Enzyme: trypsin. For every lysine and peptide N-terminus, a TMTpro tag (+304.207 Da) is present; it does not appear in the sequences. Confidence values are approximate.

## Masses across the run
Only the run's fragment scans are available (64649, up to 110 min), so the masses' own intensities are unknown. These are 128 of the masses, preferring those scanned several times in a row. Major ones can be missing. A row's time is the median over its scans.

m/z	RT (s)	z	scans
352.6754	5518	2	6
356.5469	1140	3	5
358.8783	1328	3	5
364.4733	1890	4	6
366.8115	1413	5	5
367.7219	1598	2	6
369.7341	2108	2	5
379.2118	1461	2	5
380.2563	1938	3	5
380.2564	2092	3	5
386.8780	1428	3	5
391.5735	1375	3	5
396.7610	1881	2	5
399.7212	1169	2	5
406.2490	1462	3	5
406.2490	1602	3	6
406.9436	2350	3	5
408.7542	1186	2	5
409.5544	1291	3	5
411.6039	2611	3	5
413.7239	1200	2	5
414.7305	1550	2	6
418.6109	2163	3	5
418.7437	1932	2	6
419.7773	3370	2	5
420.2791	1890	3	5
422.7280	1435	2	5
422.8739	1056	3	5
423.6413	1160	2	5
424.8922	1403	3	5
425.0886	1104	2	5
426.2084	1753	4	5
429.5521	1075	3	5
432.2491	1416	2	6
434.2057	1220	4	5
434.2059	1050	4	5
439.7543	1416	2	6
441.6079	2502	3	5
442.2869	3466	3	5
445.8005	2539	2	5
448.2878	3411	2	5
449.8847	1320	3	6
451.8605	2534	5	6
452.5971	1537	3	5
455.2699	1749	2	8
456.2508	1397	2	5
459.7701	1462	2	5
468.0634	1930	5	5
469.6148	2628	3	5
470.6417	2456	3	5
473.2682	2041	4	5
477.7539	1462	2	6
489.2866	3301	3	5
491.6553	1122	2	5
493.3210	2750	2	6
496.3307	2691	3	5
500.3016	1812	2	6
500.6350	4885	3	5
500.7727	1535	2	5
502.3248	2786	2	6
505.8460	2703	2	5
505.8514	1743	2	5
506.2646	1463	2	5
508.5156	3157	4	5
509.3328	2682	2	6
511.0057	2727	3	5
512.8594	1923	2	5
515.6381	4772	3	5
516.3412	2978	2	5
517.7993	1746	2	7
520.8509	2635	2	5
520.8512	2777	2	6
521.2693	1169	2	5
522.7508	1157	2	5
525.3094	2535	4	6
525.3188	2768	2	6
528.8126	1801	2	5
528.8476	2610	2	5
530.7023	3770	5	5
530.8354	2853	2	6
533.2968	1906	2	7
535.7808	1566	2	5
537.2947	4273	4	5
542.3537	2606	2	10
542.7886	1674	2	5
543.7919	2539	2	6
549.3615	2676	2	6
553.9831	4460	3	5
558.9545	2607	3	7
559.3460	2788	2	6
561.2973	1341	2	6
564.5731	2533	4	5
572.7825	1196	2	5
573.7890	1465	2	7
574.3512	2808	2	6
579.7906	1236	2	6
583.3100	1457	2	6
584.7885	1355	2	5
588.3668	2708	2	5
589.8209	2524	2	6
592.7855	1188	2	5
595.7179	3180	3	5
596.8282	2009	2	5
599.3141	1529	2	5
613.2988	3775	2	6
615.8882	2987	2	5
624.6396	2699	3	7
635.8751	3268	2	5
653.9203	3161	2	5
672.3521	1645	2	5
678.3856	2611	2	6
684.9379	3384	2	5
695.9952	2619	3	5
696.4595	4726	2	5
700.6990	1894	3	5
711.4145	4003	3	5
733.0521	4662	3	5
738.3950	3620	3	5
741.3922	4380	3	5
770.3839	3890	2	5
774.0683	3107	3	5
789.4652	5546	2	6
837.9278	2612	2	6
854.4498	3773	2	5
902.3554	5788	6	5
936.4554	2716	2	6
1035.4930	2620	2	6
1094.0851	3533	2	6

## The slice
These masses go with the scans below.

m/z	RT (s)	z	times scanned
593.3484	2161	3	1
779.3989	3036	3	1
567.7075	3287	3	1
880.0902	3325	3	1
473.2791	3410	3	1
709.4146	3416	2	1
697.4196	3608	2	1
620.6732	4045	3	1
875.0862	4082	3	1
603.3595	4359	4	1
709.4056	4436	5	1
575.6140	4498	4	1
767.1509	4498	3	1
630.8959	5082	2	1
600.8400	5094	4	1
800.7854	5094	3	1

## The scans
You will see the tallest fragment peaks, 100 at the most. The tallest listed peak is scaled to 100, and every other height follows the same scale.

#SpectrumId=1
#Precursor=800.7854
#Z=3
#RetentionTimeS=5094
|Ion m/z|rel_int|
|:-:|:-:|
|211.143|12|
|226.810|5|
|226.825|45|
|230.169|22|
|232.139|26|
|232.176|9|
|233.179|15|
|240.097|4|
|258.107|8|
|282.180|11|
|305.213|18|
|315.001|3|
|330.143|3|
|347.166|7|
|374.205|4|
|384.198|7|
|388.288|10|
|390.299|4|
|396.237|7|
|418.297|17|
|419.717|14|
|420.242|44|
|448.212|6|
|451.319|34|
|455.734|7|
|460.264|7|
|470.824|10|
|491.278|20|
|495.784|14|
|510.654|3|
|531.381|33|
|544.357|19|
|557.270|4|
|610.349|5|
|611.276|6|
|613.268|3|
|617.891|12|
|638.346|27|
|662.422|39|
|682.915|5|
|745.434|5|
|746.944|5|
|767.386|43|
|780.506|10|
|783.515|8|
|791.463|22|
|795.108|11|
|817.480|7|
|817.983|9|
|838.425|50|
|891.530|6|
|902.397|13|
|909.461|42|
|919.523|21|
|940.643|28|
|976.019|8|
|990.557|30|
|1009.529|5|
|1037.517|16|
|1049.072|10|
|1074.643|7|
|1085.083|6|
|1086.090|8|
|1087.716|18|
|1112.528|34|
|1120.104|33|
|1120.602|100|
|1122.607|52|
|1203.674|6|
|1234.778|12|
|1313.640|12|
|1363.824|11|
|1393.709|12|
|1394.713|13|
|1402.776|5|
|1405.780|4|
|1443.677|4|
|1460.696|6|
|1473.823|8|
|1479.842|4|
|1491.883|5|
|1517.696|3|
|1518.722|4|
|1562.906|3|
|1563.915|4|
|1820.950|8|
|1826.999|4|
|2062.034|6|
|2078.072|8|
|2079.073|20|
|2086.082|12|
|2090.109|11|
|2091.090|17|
Annotation:
305.21,cleaved tag
420.24,b1
451.32,y1
470.82,y3^2+
491.28,b2
544.36,y4^2+
610.35,a3
617.89,y5^2+
638.35,b3
767.39,b4
795.11,parent-NH3^3+
817.48,y9^2+
817.98,y9^2+ iso1
838.43,b5
909.46,b6
940.64,y3
1009.53,a7
1037.52,b7
1087.72,y4
1234.78,y5
1313.64,b9
1363.82,y6
1443.68,b10-NH3
1460.70,b10
1491.88,y7
1562.91,y8
1563.92,y8 iso1
Likeliest peptide: DAFEAAQEFFGKK
Probability correct: 0.99

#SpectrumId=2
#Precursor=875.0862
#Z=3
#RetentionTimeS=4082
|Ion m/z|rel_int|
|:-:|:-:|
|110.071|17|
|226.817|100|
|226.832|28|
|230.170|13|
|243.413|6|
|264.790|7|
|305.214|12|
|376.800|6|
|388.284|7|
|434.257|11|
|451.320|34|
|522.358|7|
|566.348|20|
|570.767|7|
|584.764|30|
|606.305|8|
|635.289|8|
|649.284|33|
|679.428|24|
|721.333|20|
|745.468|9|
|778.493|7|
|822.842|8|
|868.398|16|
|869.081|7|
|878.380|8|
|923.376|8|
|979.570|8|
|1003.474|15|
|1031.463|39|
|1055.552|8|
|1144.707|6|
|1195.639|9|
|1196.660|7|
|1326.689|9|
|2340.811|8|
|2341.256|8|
Annotation:
110.07,imm. H
305.21,cleaved tag
434.26,b1
451.32,y1
566.35,y2
584.76,b7^2+
606.31,b3
649.28,b8^2+
679.43,y3
721.33,b4
778.49,y4
822.84,b11^2+
868.40,b5
869.08,parent-H2O^3+
923.38,b13^2+
979.57,y6
1031.46,b6
1195.64,y8
1326.69,y9
Likeliest peptide: EGN(deam)DFYHEMTDSNVIDK
Probability correct: 0.95

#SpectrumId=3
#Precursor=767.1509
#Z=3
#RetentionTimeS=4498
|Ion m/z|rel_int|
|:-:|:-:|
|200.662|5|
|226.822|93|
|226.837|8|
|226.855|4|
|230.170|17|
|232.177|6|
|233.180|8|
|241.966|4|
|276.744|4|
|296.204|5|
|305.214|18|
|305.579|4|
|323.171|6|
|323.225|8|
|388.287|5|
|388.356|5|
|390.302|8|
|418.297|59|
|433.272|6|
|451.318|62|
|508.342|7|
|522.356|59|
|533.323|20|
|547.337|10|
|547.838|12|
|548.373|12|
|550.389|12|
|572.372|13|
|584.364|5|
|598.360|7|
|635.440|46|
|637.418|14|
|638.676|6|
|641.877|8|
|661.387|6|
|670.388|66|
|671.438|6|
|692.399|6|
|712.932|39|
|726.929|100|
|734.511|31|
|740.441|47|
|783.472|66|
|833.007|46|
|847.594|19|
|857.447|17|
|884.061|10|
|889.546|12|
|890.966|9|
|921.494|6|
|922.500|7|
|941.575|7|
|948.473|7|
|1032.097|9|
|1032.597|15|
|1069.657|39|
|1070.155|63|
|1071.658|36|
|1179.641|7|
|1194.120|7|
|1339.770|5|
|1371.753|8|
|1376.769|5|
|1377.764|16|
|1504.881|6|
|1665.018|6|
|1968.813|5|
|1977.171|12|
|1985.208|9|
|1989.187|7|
Annotation:
305.21,cleaved tag
390.30,a1
418.30,b1
451.32,y1
522.36,y2
533.32,b2
547.84,b4^2+
598.36,b5^2+
635.44,y3
641.88,b6^2+
661.39,b7-H2O^2+
670.39,b7^2+
726.93,b8^2+
734.51,y4
783.47,b9^2+
833.01,b10^2+
847.59,y5
884.06,y11^2+
889.55,b11^2+
941.58,y12^2+
1339.77,b7
1665.02,b10
Likeliest peptide: LDKETSGIIVIAK
Probability correct: 0.99

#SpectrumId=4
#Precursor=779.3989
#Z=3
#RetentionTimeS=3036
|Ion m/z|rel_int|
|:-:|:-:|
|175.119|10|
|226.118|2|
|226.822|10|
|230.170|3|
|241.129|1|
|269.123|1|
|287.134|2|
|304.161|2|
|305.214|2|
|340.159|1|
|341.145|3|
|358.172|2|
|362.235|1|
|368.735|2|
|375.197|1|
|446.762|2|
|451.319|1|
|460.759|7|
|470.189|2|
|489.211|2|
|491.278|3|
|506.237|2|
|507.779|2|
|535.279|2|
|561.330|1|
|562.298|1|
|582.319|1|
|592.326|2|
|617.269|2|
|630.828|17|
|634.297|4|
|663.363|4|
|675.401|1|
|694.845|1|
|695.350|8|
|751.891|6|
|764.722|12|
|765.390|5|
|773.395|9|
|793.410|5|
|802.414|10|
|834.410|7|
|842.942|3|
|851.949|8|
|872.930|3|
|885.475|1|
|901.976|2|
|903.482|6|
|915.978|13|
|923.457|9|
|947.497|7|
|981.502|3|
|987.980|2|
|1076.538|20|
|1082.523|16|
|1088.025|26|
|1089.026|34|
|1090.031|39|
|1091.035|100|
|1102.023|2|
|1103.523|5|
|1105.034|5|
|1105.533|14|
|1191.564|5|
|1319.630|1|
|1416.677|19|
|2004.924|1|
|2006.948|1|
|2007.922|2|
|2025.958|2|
Annotation:
175.12,y1
287.13,y2-NH3
304.16,y2
305.21,cleaved tag
341.15,internal PQD
358.17,y3-NH3
362.24,b1
375.20,y3
460.76,b6^2+
470.19,internal PQDE
489.21,y4-NH3
491.28,b2
506.24,y4
592.33,b3
617.27,y5-NH3
630.83,b9^2+
634.30,y5
663.36,b4
695.35,b10^2+
751.89,b11^2+
773.40,parent-H2O^3+
793.41,b12-H2O^2+
802.41,b12^2+
834.41,y7
842.94,b13-H2O^2+
851.95,b13^2+
872.93,y15^2+
903.48,b6-NH3
915.98,b14^2+
923.46,y16^2+
947.50,y8
981.50,b15^2+
987.98,y17^2+
1076.54,y9
1191.56,y10
1319.63,y11
1416.68,y12
Likeliest peptide: GETATRPQDEITVQMAER
Probability correct: 0.99

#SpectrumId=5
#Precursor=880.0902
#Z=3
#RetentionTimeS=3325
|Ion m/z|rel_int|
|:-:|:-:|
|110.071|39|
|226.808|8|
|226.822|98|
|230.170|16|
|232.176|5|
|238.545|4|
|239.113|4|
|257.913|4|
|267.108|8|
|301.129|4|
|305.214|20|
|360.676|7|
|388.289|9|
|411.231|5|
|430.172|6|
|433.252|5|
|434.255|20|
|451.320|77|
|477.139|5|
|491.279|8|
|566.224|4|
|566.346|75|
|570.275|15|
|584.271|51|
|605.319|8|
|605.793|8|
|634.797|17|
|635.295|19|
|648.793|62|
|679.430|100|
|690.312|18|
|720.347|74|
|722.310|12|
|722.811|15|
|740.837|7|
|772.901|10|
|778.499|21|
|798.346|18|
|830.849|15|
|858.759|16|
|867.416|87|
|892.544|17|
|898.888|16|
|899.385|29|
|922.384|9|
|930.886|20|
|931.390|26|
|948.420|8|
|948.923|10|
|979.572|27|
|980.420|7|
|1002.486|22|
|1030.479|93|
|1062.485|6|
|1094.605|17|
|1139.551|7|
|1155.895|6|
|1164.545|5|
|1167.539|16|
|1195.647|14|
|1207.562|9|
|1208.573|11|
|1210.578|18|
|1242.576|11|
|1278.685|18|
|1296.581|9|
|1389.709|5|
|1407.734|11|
Relative to scan 2, the neutral mass is about 15.01 Da heavier. The peaks in common include scan 2's b1, y1, y2, y3, y4, y6 and y8. Moved by the same mass, divided by the ion's charge: scan 2's b13^2+ to 930.89.
Annotation:
110.07,imm. H
239.11,internal HE-CO
267.11,internal HE
301.13,internal YH
305.21,cleaved tag
430.17,internal YHE
434.26,b1
451.32,y1
491.28,b2
566.35,y2
584.27,b7^2+
605.32,b3
648.79,b8^2+
679.43,y3
720.35,b4
722.31,b9^2+
722.81,b9^2+ iso1
778.50,y4
858.76,parent-CH4SO^3+
867.42,b5
892.54,y5
930.89,b13^2+
931.39,b13^2+ iso1
979.57,y6
980.42,b14^2+
1002.49,a6
1030.48,b6
1094.61,y7
1139.55,a7
1167.54,b7
1195.65,y8
1278.69,y9-CH4SO
1296.58,b8
1407.73,y10-CH4SO
Likeliest peptide: EGNDFYHEM(ox)TDSNVIDK
Probability correct: 0.99

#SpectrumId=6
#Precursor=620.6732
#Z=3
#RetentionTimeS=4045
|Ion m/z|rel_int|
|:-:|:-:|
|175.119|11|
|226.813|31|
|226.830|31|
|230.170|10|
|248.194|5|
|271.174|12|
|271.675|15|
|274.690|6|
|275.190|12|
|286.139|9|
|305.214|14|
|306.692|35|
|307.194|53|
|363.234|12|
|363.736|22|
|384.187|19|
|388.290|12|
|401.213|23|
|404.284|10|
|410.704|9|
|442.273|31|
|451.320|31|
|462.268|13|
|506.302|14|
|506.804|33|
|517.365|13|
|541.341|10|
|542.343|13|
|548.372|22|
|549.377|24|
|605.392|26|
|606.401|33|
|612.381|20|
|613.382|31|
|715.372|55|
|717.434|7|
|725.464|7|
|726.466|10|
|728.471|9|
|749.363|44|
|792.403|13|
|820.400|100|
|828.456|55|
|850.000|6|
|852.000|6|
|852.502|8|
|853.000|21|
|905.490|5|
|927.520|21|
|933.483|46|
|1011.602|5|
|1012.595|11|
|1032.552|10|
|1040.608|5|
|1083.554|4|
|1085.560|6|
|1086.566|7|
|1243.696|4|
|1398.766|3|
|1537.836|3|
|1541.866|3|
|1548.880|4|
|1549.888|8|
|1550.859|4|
Annotation:
175.12,y1
305.21,cleaved tag
384.19,y3-NH3
401.21,y3
715.37,y6
749.36,b4
792.40,a5
820.40,b5
828.46,y7
905.49,a6
927.52,y8
933.48,b6
1032.55,b7
1040.61,y9
Likeliest peptide: EEEGALVISNLPER
Probability correct: 0.99

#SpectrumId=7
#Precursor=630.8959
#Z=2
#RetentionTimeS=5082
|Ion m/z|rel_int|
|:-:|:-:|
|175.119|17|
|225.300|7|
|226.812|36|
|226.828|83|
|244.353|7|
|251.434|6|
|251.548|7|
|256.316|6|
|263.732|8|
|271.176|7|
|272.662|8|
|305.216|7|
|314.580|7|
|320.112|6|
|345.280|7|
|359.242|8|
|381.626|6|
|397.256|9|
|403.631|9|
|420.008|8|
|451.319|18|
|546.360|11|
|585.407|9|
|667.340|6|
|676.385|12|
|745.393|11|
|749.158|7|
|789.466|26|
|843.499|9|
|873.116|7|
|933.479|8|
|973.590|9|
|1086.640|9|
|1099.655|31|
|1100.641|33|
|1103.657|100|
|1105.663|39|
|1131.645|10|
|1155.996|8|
Annotation:
175.12,y1
271.18,y2-NH3
305.22,cleaved tag
359.24,y3
585.41,y5
676.39,b3
789.47,b4
843.50,y7
973.59,b6
Likeliest peptide: LEEILAIR
Probability correct: 0.98

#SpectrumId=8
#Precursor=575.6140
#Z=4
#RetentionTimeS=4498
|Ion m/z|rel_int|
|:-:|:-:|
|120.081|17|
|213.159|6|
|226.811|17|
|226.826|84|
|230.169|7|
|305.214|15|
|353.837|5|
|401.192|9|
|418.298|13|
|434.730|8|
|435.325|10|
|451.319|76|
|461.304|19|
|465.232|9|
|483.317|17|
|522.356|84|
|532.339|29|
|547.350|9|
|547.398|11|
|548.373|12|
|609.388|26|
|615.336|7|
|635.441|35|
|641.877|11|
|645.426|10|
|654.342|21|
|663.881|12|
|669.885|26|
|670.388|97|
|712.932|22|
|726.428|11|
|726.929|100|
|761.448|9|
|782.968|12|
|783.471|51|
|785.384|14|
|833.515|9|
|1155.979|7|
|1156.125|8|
The same neutral mass as scan 3, in a different charge state and at about the same time. Recurring here: that scan's b1, b6^2+, b7^2+, b8^2+, b9^2+, y1, y2 and y3.
Annotation:
213.16,internal IV
305.21,cleaved tag
418.30,b1
451.32,y1
483.32,b3^2+
522.36,y2
635.44,y3
641.88,b6^2+
670.39,b7^2+
726.93,b8^2+
783.47,b9^2+
Likeliest peptide: LDKETSGIIVIAK
Probability correct: 0.99

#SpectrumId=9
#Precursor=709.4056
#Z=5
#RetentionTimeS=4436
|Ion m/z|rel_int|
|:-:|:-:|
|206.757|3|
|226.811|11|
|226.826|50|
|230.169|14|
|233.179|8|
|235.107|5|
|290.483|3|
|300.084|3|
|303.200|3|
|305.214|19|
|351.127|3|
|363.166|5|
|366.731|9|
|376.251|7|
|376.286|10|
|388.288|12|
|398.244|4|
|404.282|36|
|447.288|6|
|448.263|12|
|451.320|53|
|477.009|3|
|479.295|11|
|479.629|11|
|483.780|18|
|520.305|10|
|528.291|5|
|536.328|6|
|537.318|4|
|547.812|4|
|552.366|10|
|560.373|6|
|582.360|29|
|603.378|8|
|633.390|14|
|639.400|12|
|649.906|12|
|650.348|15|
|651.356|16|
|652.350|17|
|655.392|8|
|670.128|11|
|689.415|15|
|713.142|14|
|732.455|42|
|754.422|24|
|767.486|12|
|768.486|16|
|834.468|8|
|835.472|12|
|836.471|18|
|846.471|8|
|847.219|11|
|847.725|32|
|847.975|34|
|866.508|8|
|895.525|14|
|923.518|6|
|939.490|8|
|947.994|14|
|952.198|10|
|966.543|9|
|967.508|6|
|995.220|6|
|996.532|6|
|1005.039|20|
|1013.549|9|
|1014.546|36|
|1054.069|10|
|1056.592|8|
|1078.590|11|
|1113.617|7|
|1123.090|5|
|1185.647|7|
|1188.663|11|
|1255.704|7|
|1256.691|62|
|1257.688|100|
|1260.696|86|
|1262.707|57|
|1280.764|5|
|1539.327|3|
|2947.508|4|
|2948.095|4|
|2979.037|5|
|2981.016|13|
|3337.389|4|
Annotation:
305.21,cleaved tag
376.25,b1
447.29,b2
451.32,y1
479.30,y7^3+
479.63,y7^3+ iso1
560.37,b3
582.36,y2
649.91,y6^2+
689.42,b4
834.47,b5-H2O
835.47,b5-H2O iso1
866.51,y5
895.53,a6
923.52,b6
947.99,b15^2+
1054.07,b17^2+
Likeliest peptide: AAIEYAIANDRDSVTLVHKGNIMK with an M+1 precursor
Probability correct: 0.90

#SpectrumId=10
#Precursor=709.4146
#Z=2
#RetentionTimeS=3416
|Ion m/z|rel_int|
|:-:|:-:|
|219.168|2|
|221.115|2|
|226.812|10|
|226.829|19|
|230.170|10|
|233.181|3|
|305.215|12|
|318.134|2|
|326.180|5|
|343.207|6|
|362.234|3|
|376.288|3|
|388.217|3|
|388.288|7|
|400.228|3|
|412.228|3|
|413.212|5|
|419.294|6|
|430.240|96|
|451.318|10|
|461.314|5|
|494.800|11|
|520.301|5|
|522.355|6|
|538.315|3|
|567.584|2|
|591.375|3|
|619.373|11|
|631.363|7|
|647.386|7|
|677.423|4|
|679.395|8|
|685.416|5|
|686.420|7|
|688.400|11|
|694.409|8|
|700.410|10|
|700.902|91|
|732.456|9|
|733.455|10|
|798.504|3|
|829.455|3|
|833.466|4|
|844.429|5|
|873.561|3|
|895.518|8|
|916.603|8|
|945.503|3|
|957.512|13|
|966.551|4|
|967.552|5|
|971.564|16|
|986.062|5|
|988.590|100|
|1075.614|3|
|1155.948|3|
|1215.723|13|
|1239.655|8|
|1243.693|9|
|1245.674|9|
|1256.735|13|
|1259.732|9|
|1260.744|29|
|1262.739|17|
Annotation:
305.22,cleaved tag
326.18,y3-NH3
343.21,y3
412.23,y4-H2O
413.21,y4-NH3
430.24,y4
461.31,b1
494.80,b5^2+
538.32,b6^2+
700.41,parent-H2O^2+
700.90,parent-NH3^2+
844.43,y7
873.56,b4
957.51,y8
971.56,b5-NH3
988.59,b5
1075.61,b6
1243.69,b8
Likeliest peptide: RLWIDSPAR
Probability correct: 0.99
Another precursor seems to contribute: GTGVLYAK (2+), giving y1 451.32, b3 520.30, y2 522.36, b4 619.37, y3 685.42, b5 732.46, y4 798.50, b6 895.52, b7 966.55

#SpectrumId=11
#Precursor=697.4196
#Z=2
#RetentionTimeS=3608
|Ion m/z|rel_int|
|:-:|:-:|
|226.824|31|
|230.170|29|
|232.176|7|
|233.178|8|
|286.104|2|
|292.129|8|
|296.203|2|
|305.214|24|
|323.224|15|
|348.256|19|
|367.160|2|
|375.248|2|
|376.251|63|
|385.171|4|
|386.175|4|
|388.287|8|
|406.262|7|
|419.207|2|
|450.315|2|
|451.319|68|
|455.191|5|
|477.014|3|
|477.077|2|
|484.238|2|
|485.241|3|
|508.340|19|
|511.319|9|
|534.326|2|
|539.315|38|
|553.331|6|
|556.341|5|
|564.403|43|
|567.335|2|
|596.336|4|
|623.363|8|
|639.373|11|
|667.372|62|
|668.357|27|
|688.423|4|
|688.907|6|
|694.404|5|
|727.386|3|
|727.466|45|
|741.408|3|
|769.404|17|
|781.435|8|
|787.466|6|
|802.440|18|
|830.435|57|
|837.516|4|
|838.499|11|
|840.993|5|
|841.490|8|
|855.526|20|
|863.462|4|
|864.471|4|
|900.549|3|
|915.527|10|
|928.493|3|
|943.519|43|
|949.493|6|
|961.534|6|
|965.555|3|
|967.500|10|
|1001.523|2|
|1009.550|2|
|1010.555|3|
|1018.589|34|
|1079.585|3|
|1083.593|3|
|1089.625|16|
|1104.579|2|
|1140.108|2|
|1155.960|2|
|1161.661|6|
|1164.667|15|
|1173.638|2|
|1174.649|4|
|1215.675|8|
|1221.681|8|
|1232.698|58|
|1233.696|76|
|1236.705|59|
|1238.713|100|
Annotation: none
Likeliest peptide: unidentified

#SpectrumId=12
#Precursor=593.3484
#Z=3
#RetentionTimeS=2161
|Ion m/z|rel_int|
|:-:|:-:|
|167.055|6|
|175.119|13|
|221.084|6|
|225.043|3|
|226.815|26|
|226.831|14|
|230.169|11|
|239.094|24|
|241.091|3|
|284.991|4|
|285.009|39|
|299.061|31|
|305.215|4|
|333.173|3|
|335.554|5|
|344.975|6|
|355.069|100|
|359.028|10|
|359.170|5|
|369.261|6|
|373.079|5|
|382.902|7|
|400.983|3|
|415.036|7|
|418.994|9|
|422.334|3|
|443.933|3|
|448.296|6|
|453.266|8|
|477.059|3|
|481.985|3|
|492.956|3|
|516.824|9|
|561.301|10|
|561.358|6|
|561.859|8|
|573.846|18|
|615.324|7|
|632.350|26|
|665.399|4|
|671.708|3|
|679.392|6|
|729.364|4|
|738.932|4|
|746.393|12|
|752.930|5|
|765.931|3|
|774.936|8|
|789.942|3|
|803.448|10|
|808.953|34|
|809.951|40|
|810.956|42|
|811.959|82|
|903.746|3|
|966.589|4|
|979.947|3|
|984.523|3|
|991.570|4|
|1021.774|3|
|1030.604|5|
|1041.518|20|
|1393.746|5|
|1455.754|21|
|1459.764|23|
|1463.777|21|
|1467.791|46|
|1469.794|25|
Annotation:
175.12,y1
305.22,cleaved tag
369.26,b1^2+
448.30,b3^2+
516.82,b4^2+
573.85,b5^2+
615.32,y5-NH3
632.35,y5
679.39,b7^2+
729.36,y6-NH3
746.39,y6
752.93,b8^2+
1041.52,y9
Likeliest peptide: KGTHNPNFVR
Probability correct: 0.90

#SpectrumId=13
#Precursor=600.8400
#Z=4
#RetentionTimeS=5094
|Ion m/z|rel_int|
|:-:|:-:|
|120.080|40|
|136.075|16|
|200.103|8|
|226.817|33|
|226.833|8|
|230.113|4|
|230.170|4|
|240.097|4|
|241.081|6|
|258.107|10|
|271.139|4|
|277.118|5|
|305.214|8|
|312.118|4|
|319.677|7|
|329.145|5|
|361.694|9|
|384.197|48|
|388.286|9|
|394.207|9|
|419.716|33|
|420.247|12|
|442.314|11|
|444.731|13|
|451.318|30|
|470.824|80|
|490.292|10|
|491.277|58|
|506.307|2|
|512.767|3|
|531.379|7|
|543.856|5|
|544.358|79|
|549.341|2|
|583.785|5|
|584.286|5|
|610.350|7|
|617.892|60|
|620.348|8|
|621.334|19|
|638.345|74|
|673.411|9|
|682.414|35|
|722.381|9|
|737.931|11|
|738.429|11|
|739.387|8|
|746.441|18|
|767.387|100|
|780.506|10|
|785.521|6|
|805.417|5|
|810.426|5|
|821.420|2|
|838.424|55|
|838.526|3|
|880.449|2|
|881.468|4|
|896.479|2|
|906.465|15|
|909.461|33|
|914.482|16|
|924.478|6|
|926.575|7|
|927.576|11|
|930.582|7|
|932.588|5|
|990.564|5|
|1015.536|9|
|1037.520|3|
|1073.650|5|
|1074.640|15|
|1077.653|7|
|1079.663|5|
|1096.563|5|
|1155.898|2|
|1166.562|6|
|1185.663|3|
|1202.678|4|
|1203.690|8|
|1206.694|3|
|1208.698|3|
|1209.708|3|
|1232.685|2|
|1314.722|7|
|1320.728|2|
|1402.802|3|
The same neutral mass as scan 1, at another charge and at about the same time. The peaks in common include scan 1's b4, b5, b6, b7, y1, y3^2+, y4^2+ and y5^2+.
Annotation:
120.08,imm. F
200.10,internal AQ
230.11,internal QE-CO
240.10,internal QE-H2O
258.11,internal QE
271.14,internal AAQ
277.12,internal FE
305.21,cleaved tag
329.15,internal AQE
442.31,y2^2+
451.32,y1
470.82,y3^2+
491.28,b2
544.36,y4^2+
610.35,a3
617.89,y5^2+
638.35,b3
673.41,y6-H2O^2+
682.41,y6^2+
737.93,y7-NH3^2+
738.43,y7-NH3^2+ iso1
739.39,a4
746.44,y7^2+
767.39,b4
810.43,a5
838.42,b5
881.47,a6
909.46,b6
1037.52,b7
1166.56,b8
Likeliest peptide: DAFEAAQEFFGKK
Probability correct: 0.99

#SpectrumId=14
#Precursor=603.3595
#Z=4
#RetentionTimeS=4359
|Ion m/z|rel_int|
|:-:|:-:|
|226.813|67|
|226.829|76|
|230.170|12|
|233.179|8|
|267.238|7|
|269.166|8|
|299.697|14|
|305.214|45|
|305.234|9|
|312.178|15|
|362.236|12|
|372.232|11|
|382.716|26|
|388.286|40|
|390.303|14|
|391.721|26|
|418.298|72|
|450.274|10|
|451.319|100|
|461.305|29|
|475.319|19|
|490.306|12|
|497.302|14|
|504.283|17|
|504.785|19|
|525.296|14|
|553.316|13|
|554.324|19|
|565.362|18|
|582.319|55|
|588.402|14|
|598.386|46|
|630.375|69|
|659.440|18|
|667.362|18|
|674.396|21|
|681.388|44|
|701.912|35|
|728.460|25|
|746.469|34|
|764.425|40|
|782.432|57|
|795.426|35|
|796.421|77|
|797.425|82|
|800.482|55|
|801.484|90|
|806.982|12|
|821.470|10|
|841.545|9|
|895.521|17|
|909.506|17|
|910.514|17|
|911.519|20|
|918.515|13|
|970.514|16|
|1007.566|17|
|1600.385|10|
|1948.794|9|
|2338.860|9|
Annotation:
299.70,y2^2+
305.21,cleaved tag
362.24,b1
451.32,y1
497.30,a2
525.30,b2
554.32,a3
582.32,b3
598.39,y2
681.39,b4
701.91,y7^2+
764.43,b5-H2O
782.43,b5
806.98,b10^2+
895.52,b6
970.51,y6
Likeliest peptide: GYGVTIIKGDAEFK
Probability correct: 0.99
Another precursor seems to contribute: LPDLGPIGANGLAHR (3+), giving y2 312.18, y5 553.32, b3 630.38, y6 667.36, y8 795.43, b5 800.48

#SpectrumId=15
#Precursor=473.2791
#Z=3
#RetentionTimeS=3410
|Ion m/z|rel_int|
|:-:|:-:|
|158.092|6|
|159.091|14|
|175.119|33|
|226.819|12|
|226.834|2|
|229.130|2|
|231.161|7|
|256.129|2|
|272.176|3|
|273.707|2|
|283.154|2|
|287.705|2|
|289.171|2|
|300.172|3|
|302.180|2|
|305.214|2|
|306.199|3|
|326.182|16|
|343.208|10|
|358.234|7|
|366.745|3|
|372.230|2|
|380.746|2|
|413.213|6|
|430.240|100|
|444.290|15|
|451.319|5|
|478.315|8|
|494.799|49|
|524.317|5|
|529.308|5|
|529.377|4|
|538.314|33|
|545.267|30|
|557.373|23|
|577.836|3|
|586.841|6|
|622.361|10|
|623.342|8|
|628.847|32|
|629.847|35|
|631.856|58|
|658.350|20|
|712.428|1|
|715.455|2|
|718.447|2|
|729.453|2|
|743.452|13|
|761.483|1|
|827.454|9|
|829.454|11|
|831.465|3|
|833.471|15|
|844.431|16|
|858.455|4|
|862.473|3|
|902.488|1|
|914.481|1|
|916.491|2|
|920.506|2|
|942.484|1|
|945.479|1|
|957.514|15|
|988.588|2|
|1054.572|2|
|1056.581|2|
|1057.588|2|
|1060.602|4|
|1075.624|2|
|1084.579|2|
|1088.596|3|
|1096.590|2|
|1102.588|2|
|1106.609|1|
Same neutral mass as scan 10, at another charge and at about the same time. Shared peaks include that scan's b5, b5^2+, b6, b6^2+, y3, y4, y7 and y8.
Annotation:
158.09,y1-NH3
159.09,imm. W
175.12,y1
229.13,y2-NH3
231.16,b1^2+
256.13,internal SPA
272.18,internal LW-CO
287.71,b2^2+
300.17,internal LW
305.21,cleaved tag
326.18,y3-NH3
343.21,y3
372.23,b3-NH3^2+
380.75,b3^2+
413.21,y4-NH3
430.24,y4
494.80,b5^2+
529.31,b6-H2O^2+
538.31,b6^2+
545.27,y5
557.37,b2-NH3
577.84,b7-H2O^2+
586.84,b7^2+
622.36,b8^2+
658.35,y6
743.45,b3-NH3
844.43,y7
957.51,y8
988.59,b5
1075.62,b6
Likeliest peptide: RLWIDSPAR
Probability correct: 0.99

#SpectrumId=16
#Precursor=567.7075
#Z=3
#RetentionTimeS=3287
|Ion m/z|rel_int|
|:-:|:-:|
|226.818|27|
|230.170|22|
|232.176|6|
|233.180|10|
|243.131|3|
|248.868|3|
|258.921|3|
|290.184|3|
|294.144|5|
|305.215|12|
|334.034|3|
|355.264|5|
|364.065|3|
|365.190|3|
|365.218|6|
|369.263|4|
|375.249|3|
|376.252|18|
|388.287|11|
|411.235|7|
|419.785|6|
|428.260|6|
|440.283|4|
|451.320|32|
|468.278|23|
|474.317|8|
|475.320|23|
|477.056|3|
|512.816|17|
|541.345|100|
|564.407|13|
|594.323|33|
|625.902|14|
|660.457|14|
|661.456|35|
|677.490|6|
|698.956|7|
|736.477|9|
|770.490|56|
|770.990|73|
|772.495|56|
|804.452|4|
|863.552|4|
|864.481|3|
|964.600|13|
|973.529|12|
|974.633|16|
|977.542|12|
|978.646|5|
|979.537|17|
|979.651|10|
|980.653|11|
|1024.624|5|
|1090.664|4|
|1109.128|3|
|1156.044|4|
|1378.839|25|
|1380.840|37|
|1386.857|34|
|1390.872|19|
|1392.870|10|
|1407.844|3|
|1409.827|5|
Annotation:
305.22,cleaved tag
369.26,b1^2+
419.79,b2^2+
451.32,y1
512.82,b4^2+
564.41,y2
625.90,b6^2+
660.46,y3-NH3
677.49,y3
863.55,y5
964.60,y6
1024.62,b4
Likeliest peptide: KTGELLK
Probability correct: 0.45
Other possibilities: KTGEILK, probability 0.45

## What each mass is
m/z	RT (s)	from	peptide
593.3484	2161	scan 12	KGTHNPNFVR
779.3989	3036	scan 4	GETATRPQDEITVQMAER
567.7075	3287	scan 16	KTGELLK (I or L uncertain)
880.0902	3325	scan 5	EGNDFYHEM(ox)TDSNVIDK
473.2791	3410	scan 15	RLWIDSPAR
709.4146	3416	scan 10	RLWIDSPAR
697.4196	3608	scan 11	unknown
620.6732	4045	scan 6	EEEGALVISNLPER
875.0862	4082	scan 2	EGN(deam)DFYHEMTDSNVIDK
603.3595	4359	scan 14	GYGVTIIKGDAEFK
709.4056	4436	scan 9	AAIEYAIANDRDSVTLVHKGNIMK with an M+1 precursor
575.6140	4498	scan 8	LDKETSGIIVIAK
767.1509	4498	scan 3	LDKETSGIIVIAK
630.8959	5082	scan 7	LEEILAIR
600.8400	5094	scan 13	DAFEAAQEFFGKK
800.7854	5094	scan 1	DAFEAAQEFFGKK